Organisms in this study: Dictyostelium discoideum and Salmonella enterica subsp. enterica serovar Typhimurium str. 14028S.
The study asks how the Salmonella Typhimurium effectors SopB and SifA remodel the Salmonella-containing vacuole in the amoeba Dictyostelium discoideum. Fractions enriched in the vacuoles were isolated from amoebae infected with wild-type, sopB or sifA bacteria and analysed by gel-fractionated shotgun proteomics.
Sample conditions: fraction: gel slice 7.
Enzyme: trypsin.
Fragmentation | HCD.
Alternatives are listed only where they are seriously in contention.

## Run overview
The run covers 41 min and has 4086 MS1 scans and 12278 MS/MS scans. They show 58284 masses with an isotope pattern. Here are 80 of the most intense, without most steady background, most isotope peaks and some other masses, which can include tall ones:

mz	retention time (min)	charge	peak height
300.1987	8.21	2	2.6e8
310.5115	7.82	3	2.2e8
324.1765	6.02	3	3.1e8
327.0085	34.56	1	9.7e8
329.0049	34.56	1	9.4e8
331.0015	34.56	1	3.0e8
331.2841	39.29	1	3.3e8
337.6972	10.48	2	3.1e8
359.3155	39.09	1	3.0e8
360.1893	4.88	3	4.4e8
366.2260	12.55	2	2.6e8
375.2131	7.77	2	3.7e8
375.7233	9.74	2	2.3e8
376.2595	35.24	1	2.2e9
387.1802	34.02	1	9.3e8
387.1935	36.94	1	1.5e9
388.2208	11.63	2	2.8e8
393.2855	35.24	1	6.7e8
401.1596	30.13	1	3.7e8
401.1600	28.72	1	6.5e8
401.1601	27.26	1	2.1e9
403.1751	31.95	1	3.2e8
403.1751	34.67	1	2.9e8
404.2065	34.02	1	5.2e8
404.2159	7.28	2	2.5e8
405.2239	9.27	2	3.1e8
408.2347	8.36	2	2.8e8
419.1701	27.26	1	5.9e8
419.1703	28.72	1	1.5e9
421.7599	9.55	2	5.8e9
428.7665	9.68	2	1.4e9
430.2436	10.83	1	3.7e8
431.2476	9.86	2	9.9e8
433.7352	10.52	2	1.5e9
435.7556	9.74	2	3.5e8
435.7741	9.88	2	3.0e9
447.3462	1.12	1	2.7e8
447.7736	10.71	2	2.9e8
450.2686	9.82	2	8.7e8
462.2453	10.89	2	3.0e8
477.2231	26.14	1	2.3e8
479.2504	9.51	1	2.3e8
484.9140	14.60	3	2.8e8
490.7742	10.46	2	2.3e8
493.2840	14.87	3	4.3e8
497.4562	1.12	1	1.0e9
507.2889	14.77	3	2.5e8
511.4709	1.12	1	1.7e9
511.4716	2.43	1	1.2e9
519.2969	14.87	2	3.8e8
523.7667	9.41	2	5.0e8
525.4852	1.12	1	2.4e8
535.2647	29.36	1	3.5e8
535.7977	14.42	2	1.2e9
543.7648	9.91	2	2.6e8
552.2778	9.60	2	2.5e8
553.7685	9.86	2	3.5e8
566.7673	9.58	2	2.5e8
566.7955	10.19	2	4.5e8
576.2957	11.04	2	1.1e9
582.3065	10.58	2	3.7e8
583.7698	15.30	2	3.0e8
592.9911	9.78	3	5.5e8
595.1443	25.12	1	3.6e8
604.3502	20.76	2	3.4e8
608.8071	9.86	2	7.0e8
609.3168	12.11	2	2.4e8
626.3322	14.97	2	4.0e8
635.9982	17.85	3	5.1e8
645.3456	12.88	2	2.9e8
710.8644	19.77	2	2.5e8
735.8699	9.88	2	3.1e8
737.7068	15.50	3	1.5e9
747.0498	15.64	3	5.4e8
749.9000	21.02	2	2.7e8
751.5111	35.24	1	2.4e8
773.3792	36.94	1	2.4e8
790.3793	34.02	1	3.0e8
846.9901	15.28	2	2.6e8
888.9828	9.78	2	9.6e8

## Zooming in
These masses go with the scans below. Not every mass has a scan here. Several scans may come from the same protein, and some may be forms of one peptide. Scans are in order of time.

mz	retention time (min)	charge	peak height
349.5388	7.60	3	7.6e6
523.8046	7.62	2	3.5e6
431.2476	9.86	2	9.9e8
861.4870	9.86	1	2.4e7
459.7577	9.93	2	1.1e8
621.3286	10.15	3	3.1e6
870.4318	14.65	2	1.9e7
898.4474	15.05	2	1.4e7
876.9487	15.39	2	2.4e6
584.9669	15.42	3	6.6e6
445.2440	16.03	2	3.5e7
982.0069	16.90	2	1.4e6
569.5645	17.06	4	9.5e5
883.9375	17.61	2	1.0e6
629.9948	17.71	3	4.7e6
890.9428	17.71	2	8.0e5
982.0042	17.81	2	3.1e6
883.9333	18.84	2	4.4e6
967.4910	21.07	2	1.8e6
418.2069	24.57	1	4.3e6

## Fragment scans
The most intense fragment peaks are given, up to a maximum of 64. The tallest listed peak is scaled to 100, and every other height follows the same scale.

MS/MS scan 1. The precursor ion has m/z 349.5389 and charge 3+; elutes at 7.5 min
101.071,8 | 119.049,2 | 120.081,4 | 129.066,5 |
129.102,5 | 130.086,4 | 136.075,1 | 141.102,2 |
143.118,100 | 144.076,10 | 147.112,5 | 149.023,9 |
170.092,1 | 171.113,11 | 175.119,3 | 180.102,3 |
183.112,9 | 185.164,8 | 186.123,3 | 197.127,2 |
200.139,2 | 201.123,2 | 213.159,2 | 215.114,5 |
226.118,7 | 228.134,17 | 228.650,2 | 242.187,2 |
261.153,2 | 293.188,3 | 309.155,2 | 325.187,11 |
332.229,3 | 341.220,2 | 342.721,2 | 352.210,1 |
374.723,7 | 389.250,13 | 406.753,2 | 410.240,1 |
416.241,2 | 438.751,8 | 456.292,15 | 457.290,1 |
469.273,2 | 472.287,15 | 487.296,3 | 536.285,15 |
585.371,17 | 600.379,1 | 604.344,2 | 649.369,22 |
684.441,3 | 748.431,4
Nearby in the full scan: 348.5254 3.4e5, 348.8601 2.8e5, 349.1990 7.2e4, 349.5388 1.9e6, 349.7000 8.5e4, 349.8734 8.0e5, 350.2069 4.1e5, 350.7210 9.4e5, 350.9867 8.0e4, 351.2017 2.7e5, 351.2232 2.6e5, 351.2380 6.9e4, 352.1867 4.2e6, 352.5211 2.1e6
Sequences that fit:
1) GIGAVLM[+15.9949]GK[+57.0215]K 90%
Marked peaks: 147.11 (y1) | 332.23 (y2) | 389.25 (y3) | 536.29 (y4) | 649.37 (y5) | 325.19 (y5^2) | 748.43 (y6) | 374.72 (y6^2) | 410.24 (y7^2) | 438.75 (y8^2) | 171.11 (b2) | 228.13 (b3) | 129.10 (y1-H2O) | 130.09 (y1-NH3) | 472.29 (y4-CH4SO) | 585.37 (y5-CH4SO) | 293.19 (y5-CH4SO^2) | 684.44 (y6-CH4SO) | 342.72 (y6-CH4SO^2) | 406.75 (y8-CH4SO^2) | 143.12 (a2) | 200.14 (a3) | 101.07 (internal GA-CO) | 129.07 (internal GA) | 185.16 (internal VL-CO) | 213.16 (internal VL) | 341.22 (internal IGAV)

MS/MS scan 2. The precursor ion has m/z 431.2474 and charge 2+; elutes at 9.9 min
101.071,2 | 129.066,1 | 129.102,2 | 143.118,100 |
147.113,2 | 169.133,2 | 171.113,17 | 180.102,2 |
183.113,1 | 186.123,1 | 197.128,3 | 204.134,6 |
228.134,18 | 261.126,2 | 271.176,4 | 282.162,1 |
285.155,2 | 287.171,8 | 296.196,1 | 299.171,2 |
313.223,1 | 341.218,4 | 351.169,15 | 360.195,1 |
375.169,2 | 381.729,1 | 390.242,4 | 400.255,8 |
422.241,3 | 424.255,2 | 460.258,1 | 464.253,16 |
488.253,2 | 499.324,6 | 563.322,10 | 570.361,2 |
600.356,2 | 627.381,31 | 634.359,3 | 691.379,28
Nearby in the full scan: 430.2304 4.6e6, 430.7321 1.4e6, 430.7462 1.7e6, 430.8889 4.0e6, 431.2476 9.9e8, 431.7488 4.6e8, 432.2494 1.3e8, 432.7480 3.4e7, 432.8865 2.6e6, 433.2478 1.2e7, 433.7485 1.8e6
Relative to scan 1, the neutral mass is about 185.11 Da lighter. Recurring here: that scan's b2, b3 and y1. Moved by the same mass, divided by the ion's charge: that scan's y3 to 204.13 (y2 here), y4 to 351.17 (y3 here), y5 to 464.25 (y4 here), y6 to 563.32 (y5 here), y6^2 to 282.16 (y5^2 here).
Sequences that fit:
1) GIGAVLM[+15.9949]GK 99%
Marked peaks: 147.11 (y1) | 204.13 (y2) | 351.17 (y3) | 464.25 (y4) | 563.32 (y5) | 282.16 (y5^2) | 634.36 (y6) | 691.38 (y7) | 171.11 (b2) | 228.13 (b3) | 299.17 (b4) | 129.10 (y1-H2O) | 186.12 (y2-H2O) | 287.17 (y3-CH4SO) | 400.26 (y4-CH4SO) | 499.32 (y5-CH4SO) | 570.36 (y6-CH4SO) | 627.38 (y7-CH4SO) | 143.12 (a2) | 271.18 (a4) | 422.24 (precursor-H2O^2) | 101.07 (internal GA-CO) | 129.07 (internal GA) | 261.13 (internal LM[+15.9949]) | 341.22 (internal IGAV) | 360.20 (internal VLM[+15.9949])

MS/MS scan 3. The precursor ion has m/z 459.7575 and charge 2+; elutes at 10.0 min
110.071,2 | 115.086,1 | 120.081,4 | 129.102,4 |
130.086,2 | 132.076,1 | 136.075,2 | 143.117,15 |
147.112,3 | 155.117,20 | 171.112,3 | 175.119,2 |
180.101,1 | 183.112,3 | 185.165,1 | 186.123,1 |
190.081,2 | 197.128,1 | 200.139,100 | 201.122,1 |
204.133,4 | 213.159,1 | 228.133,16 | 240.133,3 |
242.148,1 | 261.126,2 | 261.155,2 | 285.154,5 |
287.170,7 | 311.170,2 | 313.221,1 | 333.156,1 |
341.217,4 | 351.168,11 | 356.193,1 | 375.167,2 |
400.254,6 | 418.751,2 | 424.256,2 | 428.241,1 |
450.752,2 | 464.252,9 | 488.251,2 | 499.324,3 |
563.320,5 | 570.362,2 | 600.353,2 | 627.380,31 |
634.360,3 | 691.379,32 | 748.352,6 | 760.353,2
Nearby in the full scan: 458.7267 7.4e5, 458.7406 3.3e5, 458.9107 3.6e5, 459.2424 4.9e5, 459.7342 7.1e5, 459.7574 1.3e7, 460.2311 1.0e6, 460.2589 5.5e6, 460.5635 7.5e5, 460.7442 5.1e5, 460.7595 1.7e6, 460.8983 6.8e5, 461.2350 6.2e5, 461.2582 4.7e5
Relative to scan 2, this peptide measures about 57.02 Da heavier. The peaks in common include scan 2's y1, y2, y3, y4, y5, y6 and y7. Shifted by that mass: scan 2's b2 to 228.13, b3 to 285.15, b4 to 356.19.
Sequences that fit:
1) [+57.0215]-GIGAVLM[+15.9949]GK 70%
Marked peaks: 147.11 (y1) | 204.13 (y2) | 351.17 (y3) | 464.25 (y4) | 563.32 (y5) | 634.36 (y6) | 691.38 (y7) | 228.13 (b2) | 285.15 (b3) | 356.19 (b4) | 129.10 (y1-H2O) | 130.09 (y1-NH3) | 186.12 (y2-H2O) | 287.17 (y3-CH4SO) | 333.16 (y3-H2O) | 400.25 (y4-CH4SO) | 499.32 (y5-CH4SO) | 570.36 (y6-CH4SO) | 627.38 (y7-CH4SO) | 200.14 (a2) | 450.75 (precursor-H2O^2) | 143.12 (internal IG-CO) | 171.11 (internal IG) | 185.17 (internal VL-CO) | 213.16 (internal VL) | 242.15 (internal IGA) | 261.13 (internal LM[+15.9949]) | 341.22 (internal IGAV)

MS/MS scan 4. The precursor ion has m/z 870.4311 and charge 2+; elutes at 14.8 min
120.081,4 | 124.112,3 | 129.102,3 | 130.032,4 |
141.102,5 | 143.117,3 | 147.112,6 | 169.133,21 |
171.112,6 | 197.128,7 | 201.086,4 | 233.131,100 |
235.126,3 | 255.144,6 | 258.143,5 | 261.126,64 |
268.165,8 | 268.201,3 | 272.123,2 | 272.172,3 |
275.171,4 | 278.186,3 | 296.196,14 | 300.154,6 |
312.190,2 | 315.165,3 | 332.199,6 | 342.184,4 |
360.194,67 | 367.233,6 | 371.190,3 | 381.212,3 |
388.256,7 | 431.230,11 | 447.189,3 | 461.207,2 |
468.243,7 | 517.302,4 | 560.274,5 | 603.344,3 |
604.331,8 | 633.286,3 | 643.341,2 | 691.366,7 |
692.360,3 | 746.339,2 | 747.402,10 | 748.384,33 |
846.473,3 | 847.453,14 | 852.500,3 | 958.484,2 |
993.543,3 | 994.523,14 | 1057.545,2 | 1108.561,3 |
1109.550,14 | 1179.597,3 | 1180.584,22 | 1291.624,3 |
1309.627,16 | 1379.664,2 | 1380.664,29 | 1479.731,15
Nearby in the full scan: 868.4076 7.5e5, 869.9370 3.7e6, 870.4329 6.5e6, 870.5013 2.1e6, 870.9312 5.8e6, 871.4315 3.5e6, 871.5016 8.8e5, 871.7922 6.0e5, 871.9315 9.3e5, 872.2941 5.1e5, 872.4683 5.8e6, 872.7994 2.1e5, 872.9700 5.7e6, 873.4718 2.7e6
Sequences that fit:
1) M[+15.9949]IVAEADFVGSSQ[+0.9840]LQK 99%
Marked peaks: 147.11 (y1) | 275.17 (y2) | 388.26 (y3) | 517.30 (y4) | 604.33 (y5) | 691.37 (y6) | 748.38 (y7) | 847.45 (y8) | 994.52 (y9) | 1109.55 (y10) | 1180.58 (y11) | 1309.63 (y12) | 1380.66 (y13) | 1479.73 (y14) | 261.13 (b2) | 360.19 (b3) | 431.23 (b4) | 560.27 (b5) | 746.34 (b7) | 129.10 (y1-H2O) | 258.14 (y2-NH3) | 1291.62 (y12-H2O) | 197.13 (b2-CH4SO) | 296.20 (b3-CH4SO) | 342.18 (b3-H2O) | 367.23 (b4-CH4SO) | 233.13 (a2) | 332.20 (a3) | 143.12 (internal VA-CO) | 171.11 (internal VA) | 201.09 (internal AE) | 272.12 (internal AEA) | 300.15 (internal VAE) | 371.19 (internal Q[+0.9840]LQ) | 120.08 (imm. F)

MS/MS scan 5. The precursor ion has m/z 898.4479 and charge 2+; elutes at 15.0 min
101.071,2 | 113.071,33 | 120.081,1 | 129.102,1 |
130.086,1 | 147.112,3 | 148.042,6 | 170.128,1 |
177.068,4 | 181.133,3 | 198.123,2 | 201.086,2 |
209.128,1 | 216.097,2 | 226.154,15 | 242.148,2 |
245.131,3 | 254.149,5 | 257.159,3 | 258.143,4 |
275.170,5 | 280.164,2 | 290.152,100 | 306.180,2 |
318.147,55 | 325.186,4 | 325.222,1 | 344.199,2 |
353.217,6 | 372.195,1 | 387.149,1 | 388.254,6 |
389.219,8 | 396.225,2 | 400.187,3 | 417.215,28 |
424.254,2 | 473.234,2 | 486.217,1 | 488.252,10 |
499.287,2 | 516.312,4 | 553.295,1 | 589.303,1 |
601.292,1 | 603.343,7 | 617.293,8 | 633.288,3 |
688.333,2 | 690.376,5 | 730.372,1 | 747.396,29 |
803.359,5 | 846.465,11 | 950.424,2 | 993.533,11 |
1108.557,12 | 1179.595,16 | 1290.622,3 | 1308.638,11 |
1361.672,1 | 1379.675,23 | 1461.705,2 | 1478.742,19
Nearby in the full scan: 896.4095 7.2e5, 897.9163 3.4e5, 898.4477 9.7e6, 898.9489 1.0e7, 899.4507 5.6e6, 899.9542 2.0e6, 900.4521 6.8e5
Relative to scan 4, the neutral mass is about 56.03 Da heavier. Recurring here: that scan's y1, y2 and y3. Moved by the same mass: scan 4's y6 to 747.40 (y7 here).
Sequences that fit:
1) [+57.0215]-M[+15.9949]IVAEADFVGSSQLQK 65%
Marked peaks: 147.11 (y1) | 275.17 (y2) | 388.25 (y3) | 516.31 (y4) | 603.34 (y5) | 690.38 (y6) | 747.40 (y7) | 846.47 (y8) | 993.53 (y9) | 1108.56 (y10) | 1179.60 (y11) | 1308.64 (y12) | 1379.68 (y13) | 1478.74 (y14) | 318.15 (b2) | 417.22 (b3) | 488.25 (b4) | 617.29 (b5) | 688.33 (b6) | 803.36 (b7) | 950.42 (b8) | 129.10 (y1-H2O) | 130.09 (y1-NH3) | 257.16 (y2-H2O) | 258.14 (y2-NH3) | 499.29 (y4-NH3) | 730.37 (y7-NH3) | 1290.62 (y12-H2O) | 1361.67 (y13-H2O) | 1461.71 (y14-NH3) | 254.15 (b2-CH4SO) | 353.22 (b3-CH4SO) | 424.25 (b4-CH4SO) | 553.30 (b5-CH4SO) | 177.07 (a1) | 290.15 (a2) | 389.22 (a3) | 589.30 (a5) | 201.09 (internal AE) | 216.10 (internal SQ) | 242.15 (internal QL) | 387.15 (internal AEAD) | 101.07 (imm. Q) | 120.08 (imm. F)

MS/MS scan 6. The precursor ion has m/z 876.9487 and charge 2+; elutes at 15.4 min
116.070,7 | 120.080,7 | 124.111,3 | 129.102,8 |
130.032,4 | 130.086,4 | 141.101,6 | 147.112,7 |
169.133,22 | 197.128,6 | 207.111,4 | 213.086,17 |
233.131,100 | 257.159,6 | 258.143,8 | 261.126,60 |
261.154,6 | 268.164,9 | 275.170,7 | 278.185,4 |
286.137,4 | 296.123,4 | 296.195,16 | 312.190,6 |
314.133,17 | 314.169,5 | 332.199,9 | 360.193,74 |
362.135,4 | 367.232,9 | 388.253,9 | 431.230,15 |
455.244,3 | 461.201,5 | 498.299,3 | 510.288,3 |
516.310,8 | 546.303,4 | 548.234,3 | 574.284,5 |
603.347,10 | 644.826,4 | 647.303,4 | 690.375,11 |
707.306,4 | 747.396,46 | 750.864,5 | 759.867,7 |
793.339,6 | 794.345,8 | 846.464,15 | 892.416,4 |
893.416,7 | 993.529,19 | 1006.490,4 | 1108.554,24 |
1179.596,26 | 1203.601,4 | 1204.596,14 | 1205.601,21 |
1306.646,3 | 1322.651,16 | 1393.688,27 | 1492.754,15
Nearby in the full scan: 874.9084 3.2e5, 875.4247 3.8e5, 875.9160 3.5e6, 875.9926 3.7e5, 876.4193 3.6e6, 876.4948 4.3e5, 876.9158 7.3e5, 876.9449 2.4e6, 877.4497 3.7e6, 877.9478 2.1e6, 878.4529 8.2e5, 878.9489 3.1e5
Against scan 4, this peptide measures about 13.04 Da heavier. Shared peaks include that scan's b2, b3, b4, y1, y2 and y3. Shifted by that mass: that scan's y12 to 1322.65, y13 to 1393.69, y14 to 1492.75.
Sequences that fit:
1) M[+15.9949]IVAE[+14.0157]ADFVGSSQLQK 90%
Marked peaks: 147.11 (y1) | 275.17 (y2) | 388.25 (y3) | 516.31 (y4) | 603.35 (y5) | 690.38 (y6) | 747.40 (y7) | 846.46 (y8) | 993.53 (y9) | 1108.55 (y10) | 1179.60 (y11) | 1322.65 (y12) | 1393.69 (y13) | 1492.75 (y14) | 261.13 (b2) | 360.19 (b3) | 431.23 (b4) | 574.28 (b5) | 1006.49 (b9) | 129.10 (y1-H2O) | 130.09 (y1-NH3) | 257.16 (y2-H2O) | 258.14 (y2-NH3) | 498.30 (y4-H2O) | 197.13 (b2-CH4SO) | 296.20 (b3-CH4SO) | 367.23 (b4-CH4SO) | 510.29 (b5-CH4SO) | 233.13 (a2) | 332.20 (a3) | 286.14 (internal AE[+14.0157]A) | 314.17 (internal VAE[+14.0157]) | 120.08 (imm. F)

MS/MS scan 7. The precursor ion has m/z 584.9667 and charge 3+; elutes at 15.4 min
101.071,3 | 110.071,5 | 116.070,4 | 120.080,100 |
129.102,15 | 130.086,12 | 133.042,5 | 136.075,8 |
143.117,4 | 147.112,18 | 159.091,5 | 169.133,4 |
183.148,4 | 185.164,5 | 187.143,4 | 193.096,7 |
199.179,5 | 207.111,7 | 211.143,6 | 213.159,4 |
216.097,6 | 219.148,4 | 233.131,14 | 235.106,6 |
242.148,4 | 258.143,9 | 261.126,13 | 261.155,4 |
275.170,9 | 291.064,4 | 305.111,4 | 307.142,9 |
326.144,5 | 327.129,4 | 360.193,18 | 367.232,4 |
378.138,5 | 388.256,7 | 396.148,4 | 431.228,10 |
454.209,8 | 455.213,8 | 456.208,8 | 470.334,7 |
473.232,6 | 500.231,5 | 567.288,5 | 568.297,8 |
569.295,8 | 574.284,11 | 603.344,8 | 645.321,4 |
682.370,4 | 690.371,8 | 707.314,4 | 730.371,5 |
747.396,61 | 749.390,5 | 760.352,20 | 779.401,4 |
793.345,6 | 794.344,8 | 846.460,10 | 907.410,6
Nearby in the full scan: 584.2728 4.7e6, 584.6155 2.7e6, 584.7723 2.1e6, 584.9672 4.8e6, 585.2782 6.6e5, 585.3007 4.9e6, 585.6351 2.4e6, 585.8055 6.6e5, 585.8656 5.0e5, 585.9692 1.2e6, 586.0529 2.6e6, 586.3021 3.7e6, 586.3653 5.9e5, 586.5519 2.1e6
The same neutral mass as scan 6, at another charge and at about the same time. The peaks in common include scan 6's b5, y1, y2, y3, y5, y6, y7 and y8.
Sequences that fit:
1) M[+15.9949]IVAE[+14.0157]ADFVGSSQLQK 90%
Marked peaks: 147.11 (y1) | 275.17 (y2) | 388.26 (y3) | 603.34 (y5) | 690.37 (y6) | 747.40 (y7) | 846.46 (y8) | 261.13 (b2) | 360.19 (b3) | 431.23 (b4) | 574.28 (b5) | 645.32 (b6) | 760.35 (b7) | 907.41 (b8) | 129.10 (y1-H2O) | 130.09 (y1-NH3) | 258.14 (y2-NH3) | 730.37 (y7-NH3) | 367.23 (b4-CH4SO) | 233.13 (a2) | 185.16 (internal IV-CO) | 213.16 (internal IV) | 216.10 (internal SQ) | 242.15 (internal QL) | 101.07 (imm. Q) | 120.08 (imm. F)

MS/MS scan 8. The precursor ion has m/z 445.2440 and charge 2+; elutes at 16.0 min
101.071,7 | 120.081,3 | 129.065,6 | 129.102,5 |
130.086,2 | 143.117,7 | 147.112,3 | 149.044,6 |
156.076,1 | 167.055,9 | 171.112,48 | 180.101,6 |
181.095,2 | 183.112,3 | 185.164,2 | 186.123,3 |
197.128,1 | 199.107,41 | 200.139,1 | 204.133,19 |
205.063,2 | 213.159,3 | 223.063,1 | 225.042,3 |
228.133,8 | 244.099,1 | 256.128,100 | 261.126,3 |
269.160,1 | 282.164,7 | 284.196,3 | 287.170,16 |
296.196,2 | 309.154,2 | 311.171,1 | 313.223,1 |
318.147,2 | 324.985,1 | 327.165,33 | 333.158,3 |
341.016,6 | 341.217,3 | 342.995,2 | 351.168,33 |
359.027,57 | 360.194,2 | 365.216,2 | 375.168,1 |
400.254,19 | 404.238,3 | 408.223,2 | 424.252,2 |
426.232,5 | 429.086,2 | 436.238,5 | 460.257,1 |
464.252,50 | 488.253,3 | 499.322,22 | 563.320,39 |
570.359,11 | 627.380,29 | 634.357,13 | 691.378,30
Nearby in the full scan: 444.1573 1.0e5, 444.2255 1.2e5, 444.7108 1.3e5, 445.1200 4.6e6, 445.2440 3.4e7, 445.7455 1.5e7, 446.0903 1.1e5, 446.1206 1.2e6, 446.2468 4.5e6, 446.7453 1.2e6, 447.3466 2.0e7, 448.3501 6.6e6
Compared with scan 2, this peptide measures about 27.99 Da heavier. Shared peaks include that scan's y1, y2, y3, y4, y5, y5^2, y6 and y7. Shifted by that mass: scan 2's b2 to 199.11, b3 to 256.13, b4 to 327.17.
Sequences that fit:
1) [+27.9949]-GIGAVLM[+15.9949]GK 85%
Marked peaks: 147.11 (y1) | 204.13 (y2) | 351.17 (y3) | 464.25 (y4) | 563.32 (y5) | 282.16 (y5^2) | 634.36 (y6) | 691.38 (y7) | 199.11 (b2) | 256.13 (b3) | 327.17 (b4) | 426.23 (b5) | 129.10 (y1-H2O) | 130.09 (y1-NH3) | 186.12 (y2-H2O) | 287.17 (y3-CH4SO) | 333.16 (y3-H2O) | 400.25 (y4-CH4SO) | 499.32 (y5-CH4SO) | 570.36 (y6-CH4SO) | 627.38 (y7-CH4SO) | 181.10 (b2-H2O) | 309.15 (b4-H2O) | 408.22 (b5-H2O) | 171.11 (a2) | 228.13 (a3) | 436.24 (precursor-H2O^2) | 101.07 (internal GA-CO) | 129.07 (internal GA) | 185.16 (internal VL-CO) | 205.06 (internal M[+15.9949]G) | 213.16 (internal VL) | 261.13 (internal LM[+15.9949]) | 284.20 (internal AVL) | 318.15 (internal LM[+15.9949]G) | 341.22 (internal IGAV) | 360.19 (internal VLM[+15.9949])

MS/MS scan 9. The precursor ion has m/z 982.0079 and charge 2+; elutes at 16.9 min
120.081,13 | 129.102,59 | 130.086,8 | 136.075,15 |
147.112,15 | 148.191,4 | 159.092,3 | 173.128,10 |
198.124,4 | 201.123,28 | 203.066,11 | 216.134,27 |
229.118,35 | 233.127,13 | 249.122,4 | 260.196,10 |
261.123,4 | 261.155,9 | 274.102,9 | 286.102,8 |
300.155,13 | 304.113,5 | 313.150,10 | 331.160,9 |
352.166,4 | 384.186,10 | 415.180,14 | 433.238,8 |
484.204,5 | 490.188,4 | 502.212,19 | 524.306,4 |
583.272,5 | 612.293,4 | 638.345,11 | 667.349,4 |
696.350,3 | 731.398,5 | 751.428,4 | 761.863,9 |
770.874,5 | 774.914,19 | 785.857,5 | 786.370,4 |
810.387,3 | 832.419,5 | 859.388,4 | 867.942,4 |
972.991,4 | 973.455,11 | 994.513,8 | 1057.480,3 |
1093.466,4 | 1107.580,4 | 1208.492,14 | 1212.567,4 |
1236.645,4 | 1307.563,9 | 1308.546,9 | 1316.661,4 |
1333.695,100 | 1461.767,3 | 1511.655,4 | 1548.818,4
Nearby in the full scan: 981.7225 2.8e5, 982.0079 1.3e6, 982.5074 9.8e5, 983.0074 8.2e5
Sequences that fit:
1) DLADSKPELD[+57.0215]ALNTYLK 75%
Marked peaks: 147.11 (y1) | 260.20 (y2) | 524.31 (y4) | 638.35 (y5) | 751.43 (y6) | 994.51 (y8) | 1236.65 (y10) | 1333.70 (y11) | 667.35 (y11^2) | 731.40 (y12^2) | 1548.82 (y13) | 774.91 (y13^2) | 832.42 (y14^2) | 867.94 (y15^2) | 229.12 (b2) | 300.16 (b3) | 415.18 (b4) | 502.21 (b5) | 1212.57 (b11) | 770.87 (b14^2) | 129.10 (y1-H2O) | 130.09 (y1-NH3) | 1316.66 (y11-NH3) | 484.20 (b5-H2O) | 612.29 (b6-H2O) | 761.86 (b14-H2O^2) | 201.12 (a2) | 972.99 (precursor-H2O^2) | 198.12 (internal SK-H2O) | 203.07 (internal DS) | 216.13 (internal SK) | 274.10 (internal ADS) | 313.15 (internal DSK-H2O) | 331.16 (internal DSK) | 583.27 (internal PELD[+57.0215]A) | 696.35 (internal PELD[+57.0215]AL) | 136.08 (imm. Y)

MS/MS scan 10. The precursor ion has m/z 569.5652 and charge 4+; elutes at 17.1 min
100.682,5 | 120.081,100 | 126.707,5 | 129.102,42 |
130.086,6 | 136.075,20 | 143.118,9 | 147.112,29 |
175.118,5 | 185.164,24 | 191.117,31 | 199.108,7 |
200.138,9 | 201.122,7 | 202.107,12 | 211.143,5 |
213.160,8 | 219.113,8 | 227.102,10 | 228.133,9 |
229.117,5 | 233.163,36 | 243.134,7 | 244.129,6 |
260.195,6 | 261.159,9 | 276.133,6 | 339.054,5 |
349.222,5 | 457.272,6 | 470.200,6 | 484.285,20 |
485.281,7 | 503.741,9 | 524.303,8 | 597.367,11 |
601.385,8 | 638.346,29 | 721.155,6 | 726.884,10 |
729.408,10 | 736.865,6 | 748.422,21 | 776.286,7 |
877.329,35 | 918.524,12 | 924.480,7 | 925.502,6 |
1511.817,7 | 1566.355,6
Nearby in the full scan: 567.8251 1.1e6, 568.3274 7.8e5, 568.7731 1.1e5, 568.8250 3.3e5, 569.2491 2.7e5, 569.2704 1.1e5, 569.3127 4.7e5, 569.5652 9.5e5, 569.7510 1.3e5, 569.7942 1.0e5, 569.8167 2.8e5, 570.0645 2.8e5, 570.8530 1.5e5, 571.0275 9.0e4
Sequences that fit:
1) VIRDLADSKPELDALNTYLK via the M+1 peak 90%
Marked peaks: 147.11 (y1) | 260.20 (y2) | 524.30 (y4) | 638.35 (y5) | 213.16 (b2) | 484.29 (b4) | 597.37 (b5) | 726.88 (b13^2) | 129.10 (y1-H2O) | 130.09 (y1-NH3) | 185.16 (a2) | 136.08 (imm. Y)

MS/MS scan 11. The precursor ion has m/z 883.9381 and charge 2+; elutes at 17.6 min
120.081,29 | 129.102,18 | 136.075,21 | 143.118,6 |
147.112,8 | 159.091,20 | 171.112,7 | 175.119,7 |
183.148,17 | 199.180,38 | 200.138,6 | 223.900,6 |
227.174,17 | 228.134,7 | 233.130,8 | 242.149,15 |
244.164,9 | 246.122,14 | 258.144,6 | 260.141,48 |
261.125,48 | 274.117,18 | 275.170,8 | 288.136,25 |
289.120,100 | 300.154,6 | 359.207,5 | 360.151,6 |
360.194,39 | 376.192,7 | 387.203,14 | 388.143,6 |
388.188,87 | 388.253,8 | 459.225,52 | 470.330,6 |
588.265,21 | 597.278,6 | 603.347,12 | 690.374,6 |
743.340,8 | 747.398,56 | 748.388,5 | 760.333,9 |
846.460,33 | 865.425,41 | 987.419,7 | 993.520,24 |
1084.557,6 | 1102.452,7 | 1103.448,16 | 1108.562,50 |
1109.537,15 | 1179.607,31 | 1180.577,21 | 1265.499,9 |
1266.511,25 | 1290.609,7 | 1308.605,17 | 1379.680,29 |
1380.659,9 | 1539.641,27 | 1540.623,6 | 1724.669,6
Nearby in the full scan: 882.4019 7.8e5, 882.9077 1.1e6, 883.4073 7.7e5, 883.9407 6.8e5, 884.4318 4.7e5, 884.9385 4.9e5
Compared with scan 6, this peptide measures about 13.98 Da heavier. Shared peaks include scan 6's y3, y5, y6, y7, y8, y9, y10 and y11. Shifted by that mass: scan 6's b5 to 588.27.
Sequences that fit:
1) [+27.9949]-M[+15.9949]IVAEADFVGSSQLQK 85%
Marked peaks: 147.11 (y1) | 275.17 (y2) | 388.25 (y3) | 603.35 (y5) | 690.37 (y6) | 747.40 (y7) | 846.46 (y8) | 993.52 (y9) | 1108.56 (y10) | 1179.61 (y11) | 1379.68 (y13) | 289.12 (b2) | 388.19 (b3) | 459.23 (b4) | 588.27 (b5) | 129.10 (y1-H2O) | 258.14 (y2-NH3) | 1290.61 (y12-H2O) | 261.13 (a2) | 360.19 (a3) | 143.12 (internal VA-CO) | 171.11 (internal VA) | 242.15 (internal QL) | 300.15 (internal VAE) | 360.15 (internal GSSQ) | 120.08 (imm. F)

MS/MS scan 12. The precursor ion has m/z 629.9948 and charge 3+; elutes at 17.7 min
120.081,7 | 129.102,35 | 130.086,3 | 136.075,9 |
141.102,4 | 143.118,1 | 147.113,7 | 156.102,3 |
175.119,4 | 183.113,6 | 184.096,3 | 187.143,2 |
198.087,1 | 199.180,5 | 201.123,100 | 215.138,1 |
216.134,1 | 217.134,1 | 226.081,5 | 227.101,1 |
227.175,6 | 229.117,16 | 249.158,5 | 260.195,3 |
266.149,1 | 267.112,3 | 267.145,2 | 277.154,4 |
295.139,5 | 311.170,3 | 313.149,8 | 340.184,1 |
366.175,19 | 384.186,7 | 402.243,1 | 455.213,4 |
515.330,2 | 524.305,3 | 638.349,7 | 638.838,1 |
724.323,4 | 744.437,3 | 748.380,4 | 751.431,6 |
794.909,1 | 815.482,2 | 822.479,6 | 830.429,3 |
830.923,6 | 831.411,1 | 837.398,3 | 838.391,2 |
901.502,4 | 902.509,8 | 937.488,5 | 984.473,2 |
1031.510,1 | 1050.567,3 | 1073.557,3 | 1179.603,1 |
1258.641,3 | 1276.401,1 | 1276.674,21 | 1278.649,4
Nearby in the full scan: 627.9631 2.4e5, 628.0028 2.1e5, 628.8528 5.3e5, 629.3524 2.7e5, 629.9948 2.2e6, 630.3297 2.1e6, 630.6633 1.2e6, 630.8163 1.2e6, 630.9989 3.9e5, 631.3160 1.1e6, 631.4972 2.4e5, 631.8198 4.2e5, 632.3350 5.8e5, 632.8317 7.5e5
Sequences that fit:
1) DLAD[-18.0106]SKPELDALNTYLK 70%
2) DLADS[-18.0106]KPELDALNTYLK 15%
Marked peaks, taking the likeliest candidate: 147.11 (y1) | 260.20 (y2) | 524.31 (y4) | 638.35 (y5) | 751.43 (y6) | 937.49 (y8) | 1050.57 (y9) | 1276.67 (y11) | 638.84 (y11^2) | 794.91 (y14^2) | 830.43 (y15^2) | 229.12 (b2) | 838.39 (b8) | 129.10 (y1-H2O) | 130.09 (y1-NH3) | 201.12 (a2) | 216.13 (internal SK) | 227.10 (internal PE) | 249.16 (internal YL-CO) | 277.15 (internal YL) | 295.14 (internal D[-18.0106]SK-H2O) | 313.15 (internal D[-18.0106]SK) | 340.18 (internal PEL) | 384.19 (internal AD[-18.0106]SK) | 455.21 (internal PELD) | 136.08 (imm. Y) | 830.92 (y15^2 isotope)

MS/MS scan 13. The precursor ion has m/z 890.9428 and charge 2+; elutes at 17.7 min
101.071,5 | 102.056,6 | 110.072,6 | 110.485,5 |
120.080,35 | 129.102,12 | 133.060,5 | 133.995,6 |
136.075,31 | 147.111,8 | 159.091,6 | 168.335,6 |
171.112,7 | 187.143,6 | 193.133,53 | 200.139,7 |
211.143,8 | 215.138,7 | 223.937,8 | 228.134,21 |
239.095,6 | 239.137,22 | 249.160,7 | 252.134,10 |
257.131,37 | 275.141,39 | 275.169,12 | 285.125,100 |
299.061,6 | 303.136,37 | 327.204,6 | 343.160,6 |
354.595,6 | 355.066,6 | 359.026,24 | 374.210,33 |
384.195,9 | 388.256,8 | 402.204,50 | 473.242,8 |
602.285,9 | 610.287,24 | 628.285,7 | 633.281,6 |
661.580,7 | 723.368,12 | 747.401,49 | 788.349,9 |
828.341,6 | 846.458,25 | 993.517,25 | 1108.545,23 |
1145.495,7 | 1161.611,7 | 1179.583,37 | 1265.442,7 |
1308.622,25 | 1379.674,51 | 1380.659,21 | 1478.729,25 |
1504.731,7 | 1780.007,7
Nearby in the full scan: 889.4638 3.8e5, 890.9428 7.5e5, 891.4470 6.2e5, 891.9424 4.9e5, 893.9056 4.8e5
Relative to scan 11, the neutral mass is about 14.01 Da heavier. Recurring here: scan 11's y2, y3, y7, y8, y9, y10, y11 and y13. Shifted by that mass: that scan's b2 to 303.14, b3 to 402.20, b4 to 473.24, b5 to 602.29.
Sequences that fit:
1) [+42.0106]-M[+15.9949]IVAEADFVGSSQLQK 70%
Marked peaks: 147.11 (y1) | 275.17 (y2) | 388.26 (y3) | 747.40 (y7) | 846.46 (y8) | 993.52 (y9) | 1108.55 (y10) | 1179.58 (y11) | 1308.62 (y12) | 1379.67 (y13) | 1478.73 (y14) | 303.14 (b2) | 402.20 (b3) | 473.24 (b4) | 602.29 (b5) | 788.35 (b7) | 129.10 (y1-H2O) | 1161.61 (y11-H2O) | 239.14 (b2-CH4SO) | 285.13 (b2-H2O) | 384.20 (b3-H2O) | 275.14 (a2) | 374.21 (a3) | 171.11 (internal VA) | 101.07 (imm. Q) | 102.06 (imm. E) | 120.08 (imm. F)

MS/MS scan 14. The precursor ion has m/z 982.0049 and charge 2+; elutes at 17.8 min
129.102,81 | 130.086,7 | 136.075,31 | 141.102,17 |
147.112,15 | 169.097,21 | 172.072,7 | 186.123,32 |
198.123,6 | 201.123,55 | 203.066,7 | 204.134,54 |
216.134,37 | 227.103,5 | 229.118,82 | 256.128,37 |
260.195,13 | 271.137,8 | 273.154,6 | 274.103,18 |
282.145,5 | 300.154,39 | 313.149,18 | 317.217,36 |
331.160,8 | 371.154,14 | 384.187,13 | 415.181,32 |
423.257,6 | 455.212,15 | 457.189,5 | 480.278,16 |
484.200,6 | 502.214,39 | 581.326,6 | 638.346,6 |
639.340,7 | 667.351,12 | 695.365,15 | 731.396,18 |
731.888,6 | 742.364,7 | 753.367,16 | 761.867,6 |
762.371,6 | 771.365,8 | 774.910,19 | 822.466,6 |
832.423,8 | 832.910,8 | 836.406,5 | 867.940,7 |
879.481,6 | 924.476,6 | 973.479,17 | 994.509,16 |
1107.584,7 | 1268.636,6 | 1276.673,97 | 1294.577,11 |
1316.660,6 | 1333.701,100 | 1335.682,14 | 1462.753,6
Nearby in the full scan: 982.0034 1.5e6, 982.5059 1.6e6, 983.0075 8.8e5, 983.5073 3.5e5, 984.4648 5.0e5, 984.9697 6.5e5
Sequences that fit: not identified

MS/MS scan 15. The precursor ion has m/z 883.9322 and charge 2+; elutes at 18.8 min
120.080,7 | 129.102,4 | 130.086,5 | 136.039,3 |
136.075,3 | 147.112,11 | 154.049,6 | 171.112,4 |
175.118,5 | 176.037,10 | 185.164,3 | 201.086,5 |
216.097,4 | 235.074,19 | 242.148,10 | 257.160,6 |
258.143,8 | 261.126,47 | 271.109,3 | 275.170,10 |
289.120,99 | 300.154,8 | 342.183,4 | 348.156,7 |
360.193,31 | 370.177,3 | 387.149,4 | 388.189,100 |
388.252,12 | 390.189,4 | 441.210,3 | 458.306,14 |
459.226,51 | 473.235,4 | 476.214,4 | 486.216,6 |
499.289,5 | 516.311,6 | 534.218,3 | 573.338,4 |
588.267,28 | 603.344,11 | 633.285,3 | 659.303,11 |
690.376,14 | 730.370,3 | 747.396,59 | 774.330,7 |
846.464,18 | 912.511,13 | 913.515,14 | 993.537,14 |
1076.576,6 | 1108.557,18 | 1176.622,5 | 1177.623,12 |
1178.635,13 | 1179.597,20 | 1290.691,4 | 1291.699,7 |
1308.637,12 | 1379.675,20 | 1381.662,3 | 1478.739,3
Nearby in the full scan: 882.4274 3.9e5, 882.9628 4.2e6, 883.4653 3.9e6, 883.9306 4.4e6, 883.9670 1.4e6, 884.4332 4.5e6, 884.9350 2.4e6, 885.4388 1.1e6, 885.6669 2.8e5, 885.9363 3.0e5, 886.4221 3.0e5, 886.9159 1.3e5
The same precursor as scan 11. The peaks in common include that scan's y5, y6, y7, y8, y9, y10, y11 and y13.
Sequences that fit:
1) [+27.9949]-M[+15.9949]IVAEADFVGSSQLQK 90%
Marked peaks: 147.11 (y1) | 275.17 (y2) | 388.25 (y3) | 516.31 (y4) | 603.34 (y5) | 690.38 (y6) | 747.40 (y7) | 846.46 (y8) | 993.54 (y9) | 1108.56 (y10) | 1179.60 (y11) | 1308.64 (y12) | 1379.68 (y13) | 1478.74 (y14) | 176.04 (b1) | 289.12 (b2) | 388.19 (b3) | 459.23 (b4) | 588.27 (b5) | 659.30 (b6) | 774.33 (b7) | 129.10 (y1-H2O) | 130.09 (y1-NH3) | 257.16 (y2-H2O) | 258.14 (y2-NH3) | 499.29 (y4-NH3) | 730.37 (y7-NH3) | 271.11 (b2-H2O) | 370.18 (b3-H2O) | 441.21 (b4-H2O) | 261.13 (a2) | 360.19 (a3) | 171.11 (internal VA) | 201.09 (internal AE) | 216.10 (internal SQ) | 242.15 (internal QL) | 300.15 (internal VAE) | 387.15 (internal AEAD) | 120.08 (imm. F)

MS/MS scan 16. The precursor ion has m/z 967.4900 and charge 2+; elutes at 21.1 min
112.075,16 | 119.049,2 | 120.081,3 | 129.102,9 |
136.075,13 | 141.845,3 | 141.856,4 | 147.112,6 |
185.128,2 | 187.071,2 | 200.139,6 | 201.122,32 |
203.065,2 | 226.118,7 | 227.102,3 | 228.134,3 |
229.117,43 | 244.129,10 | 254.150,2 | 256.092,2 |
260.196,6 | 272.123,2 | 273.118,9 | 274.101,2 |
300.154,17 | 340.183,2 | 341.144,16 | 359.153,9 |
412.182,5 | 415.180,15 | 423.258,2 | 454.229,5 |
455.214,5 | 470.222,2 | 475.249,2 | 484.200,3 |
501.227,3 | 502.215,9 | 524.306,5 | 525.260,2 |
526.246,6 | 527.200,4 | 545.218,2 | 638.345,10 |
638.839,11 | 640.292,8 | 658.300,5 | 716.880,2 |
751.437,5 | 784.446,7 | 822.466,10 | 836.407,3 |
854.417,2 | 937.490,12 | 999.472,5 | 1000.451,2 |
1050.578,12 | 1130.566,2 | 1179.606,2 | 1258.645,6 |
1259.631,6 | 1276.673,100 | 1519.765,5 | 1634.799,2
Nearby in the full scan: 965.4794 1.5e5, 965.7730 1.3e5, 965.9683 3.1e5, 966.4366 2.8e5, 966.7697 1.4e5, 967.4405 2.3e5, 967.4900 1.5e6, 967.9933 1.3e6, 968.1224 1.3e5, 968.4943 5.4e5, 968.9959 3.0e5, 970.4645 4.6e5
Sequences that fit:
1) DLADSK[+27.9949]PELDALNTYLK 90%
Marked peaks: 147.11 (y1) | 260.20 (y2) | 423.26 (y3) | 524.31 (y4) | 638.35 (y5) | 751.44 (y6) | 822.47 (y7) | 937.49 (y8) | 1050.58 (y9) | 1276.67 (y11) | 638.84 (y11^2) | 716.88 (y12^2) | 229.12 (b2) | 300.15 (b3) | 415.18 (b4) | 502.22 (b5) | 658.30 (b6) | 129.10 (y1-H2O) | 484.20 (b5-H2O) | 640.29 (b6-H2O) | 201.12 (a2) | 185.13 (internal LA) | 187.07 (internal AD) | 200.14 (internal LN-CO) | 203.07 (internal DS) | 226.12 (internal SK[+27.9949]-H2O) | 227.10 (internal PE) | 228.13 (internal LN) | 244.13 (internal SK[+27.9949]) | 254.15 (internal K[+27.9949]P) | 256.09 (internal ADS-H2O) | 274.10 (internal ADS) | 340.18 (internal PEL) | 341.14 (internal DSK[+27.9949]-H2O) | 359.15 (internal DSK[+27.9949]) | 455.21 (internal PELD) | 470.22 (internal SK[+27.9949]PE) | 526.25 (internal PELDA) | 136.08 (imm. Y)

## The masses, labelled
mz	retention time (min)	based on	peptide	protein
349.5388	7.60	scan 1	GIGAVLM[+15.9949]GK[+57.0215]K	rplp0
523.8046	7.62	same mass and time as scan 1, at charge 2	GIGAVLM[+15.9949]GK[+57.0215]K	rplp0
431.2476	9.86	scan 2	GIGAVLM[+15.9949]GK	rplp0
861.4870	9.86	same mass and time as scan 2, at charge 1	GIGAVLM[+15.9949]GK	rplp0
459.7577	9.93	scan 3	[+57.0215]-GIGAVLM[+15.9949]GK (uncertain)	rplp0, if the peptide is right
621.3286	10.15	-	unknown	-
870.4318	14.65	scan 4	M[+15.9949]IVAEADFVGSSQ[+0.9840]LQK	rplp0
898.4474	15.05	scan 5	[+57.0215]-M[+15.9949]IVAEADFVGSSQLQK (uncertain)	rplp0, if the peptide is right
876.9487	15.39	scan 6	M[+15.9949]IVAE[+14.0157]ADFVGSSQLQK	rplp0
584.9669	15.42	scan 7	M[+15.9949]IVAE[+14.0157]ADFVGSSQLQK	rplp0
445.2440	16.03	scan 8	[+27.9949]-GIGAVLM[+15.9949]GK	rplp0
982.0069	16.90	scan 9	DLADSKPELD[+57.0215]ALNTYLK (uncertain)	rplp0, if the peptide is right
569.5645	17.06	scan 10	VIRDLADSKPELDALNTYLK via the M+1 peak	rplp0
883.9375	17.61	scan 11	[+27.9949]-M[+15.9949]IVAEADFVGSSQLQK	rplp0
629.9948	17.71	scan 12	DLAD[-18.0106]SKPELDALNTYLK (site uncertain)	rplp0
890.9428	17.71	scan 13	[+42.0106]-M[+15.9949]IVAEADFVGSSQLQK (uncertain)	rplp0, if the peptide is right
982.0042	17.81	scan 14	unknown	-
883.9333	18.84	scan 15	[+27.9949]-M[+15.9949]IVAEADFVGSSQLQK	rplp0
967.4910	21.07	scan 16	DLADSK[+27.9949]PELDALNTYLK	rplp0
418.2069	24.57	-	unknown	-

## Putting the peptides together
- Scans 1, 2, 4, 6, 7, 8, 10, 11, 12, 15 and 16: 5 peptides of Large ribosomal subunit protein uL10 (rplp0, P22685). These scans cover residues 26-41, 48-57 and 63-82 of its 305 residues. Scans 3, 5, 9 and 13 may belong here too.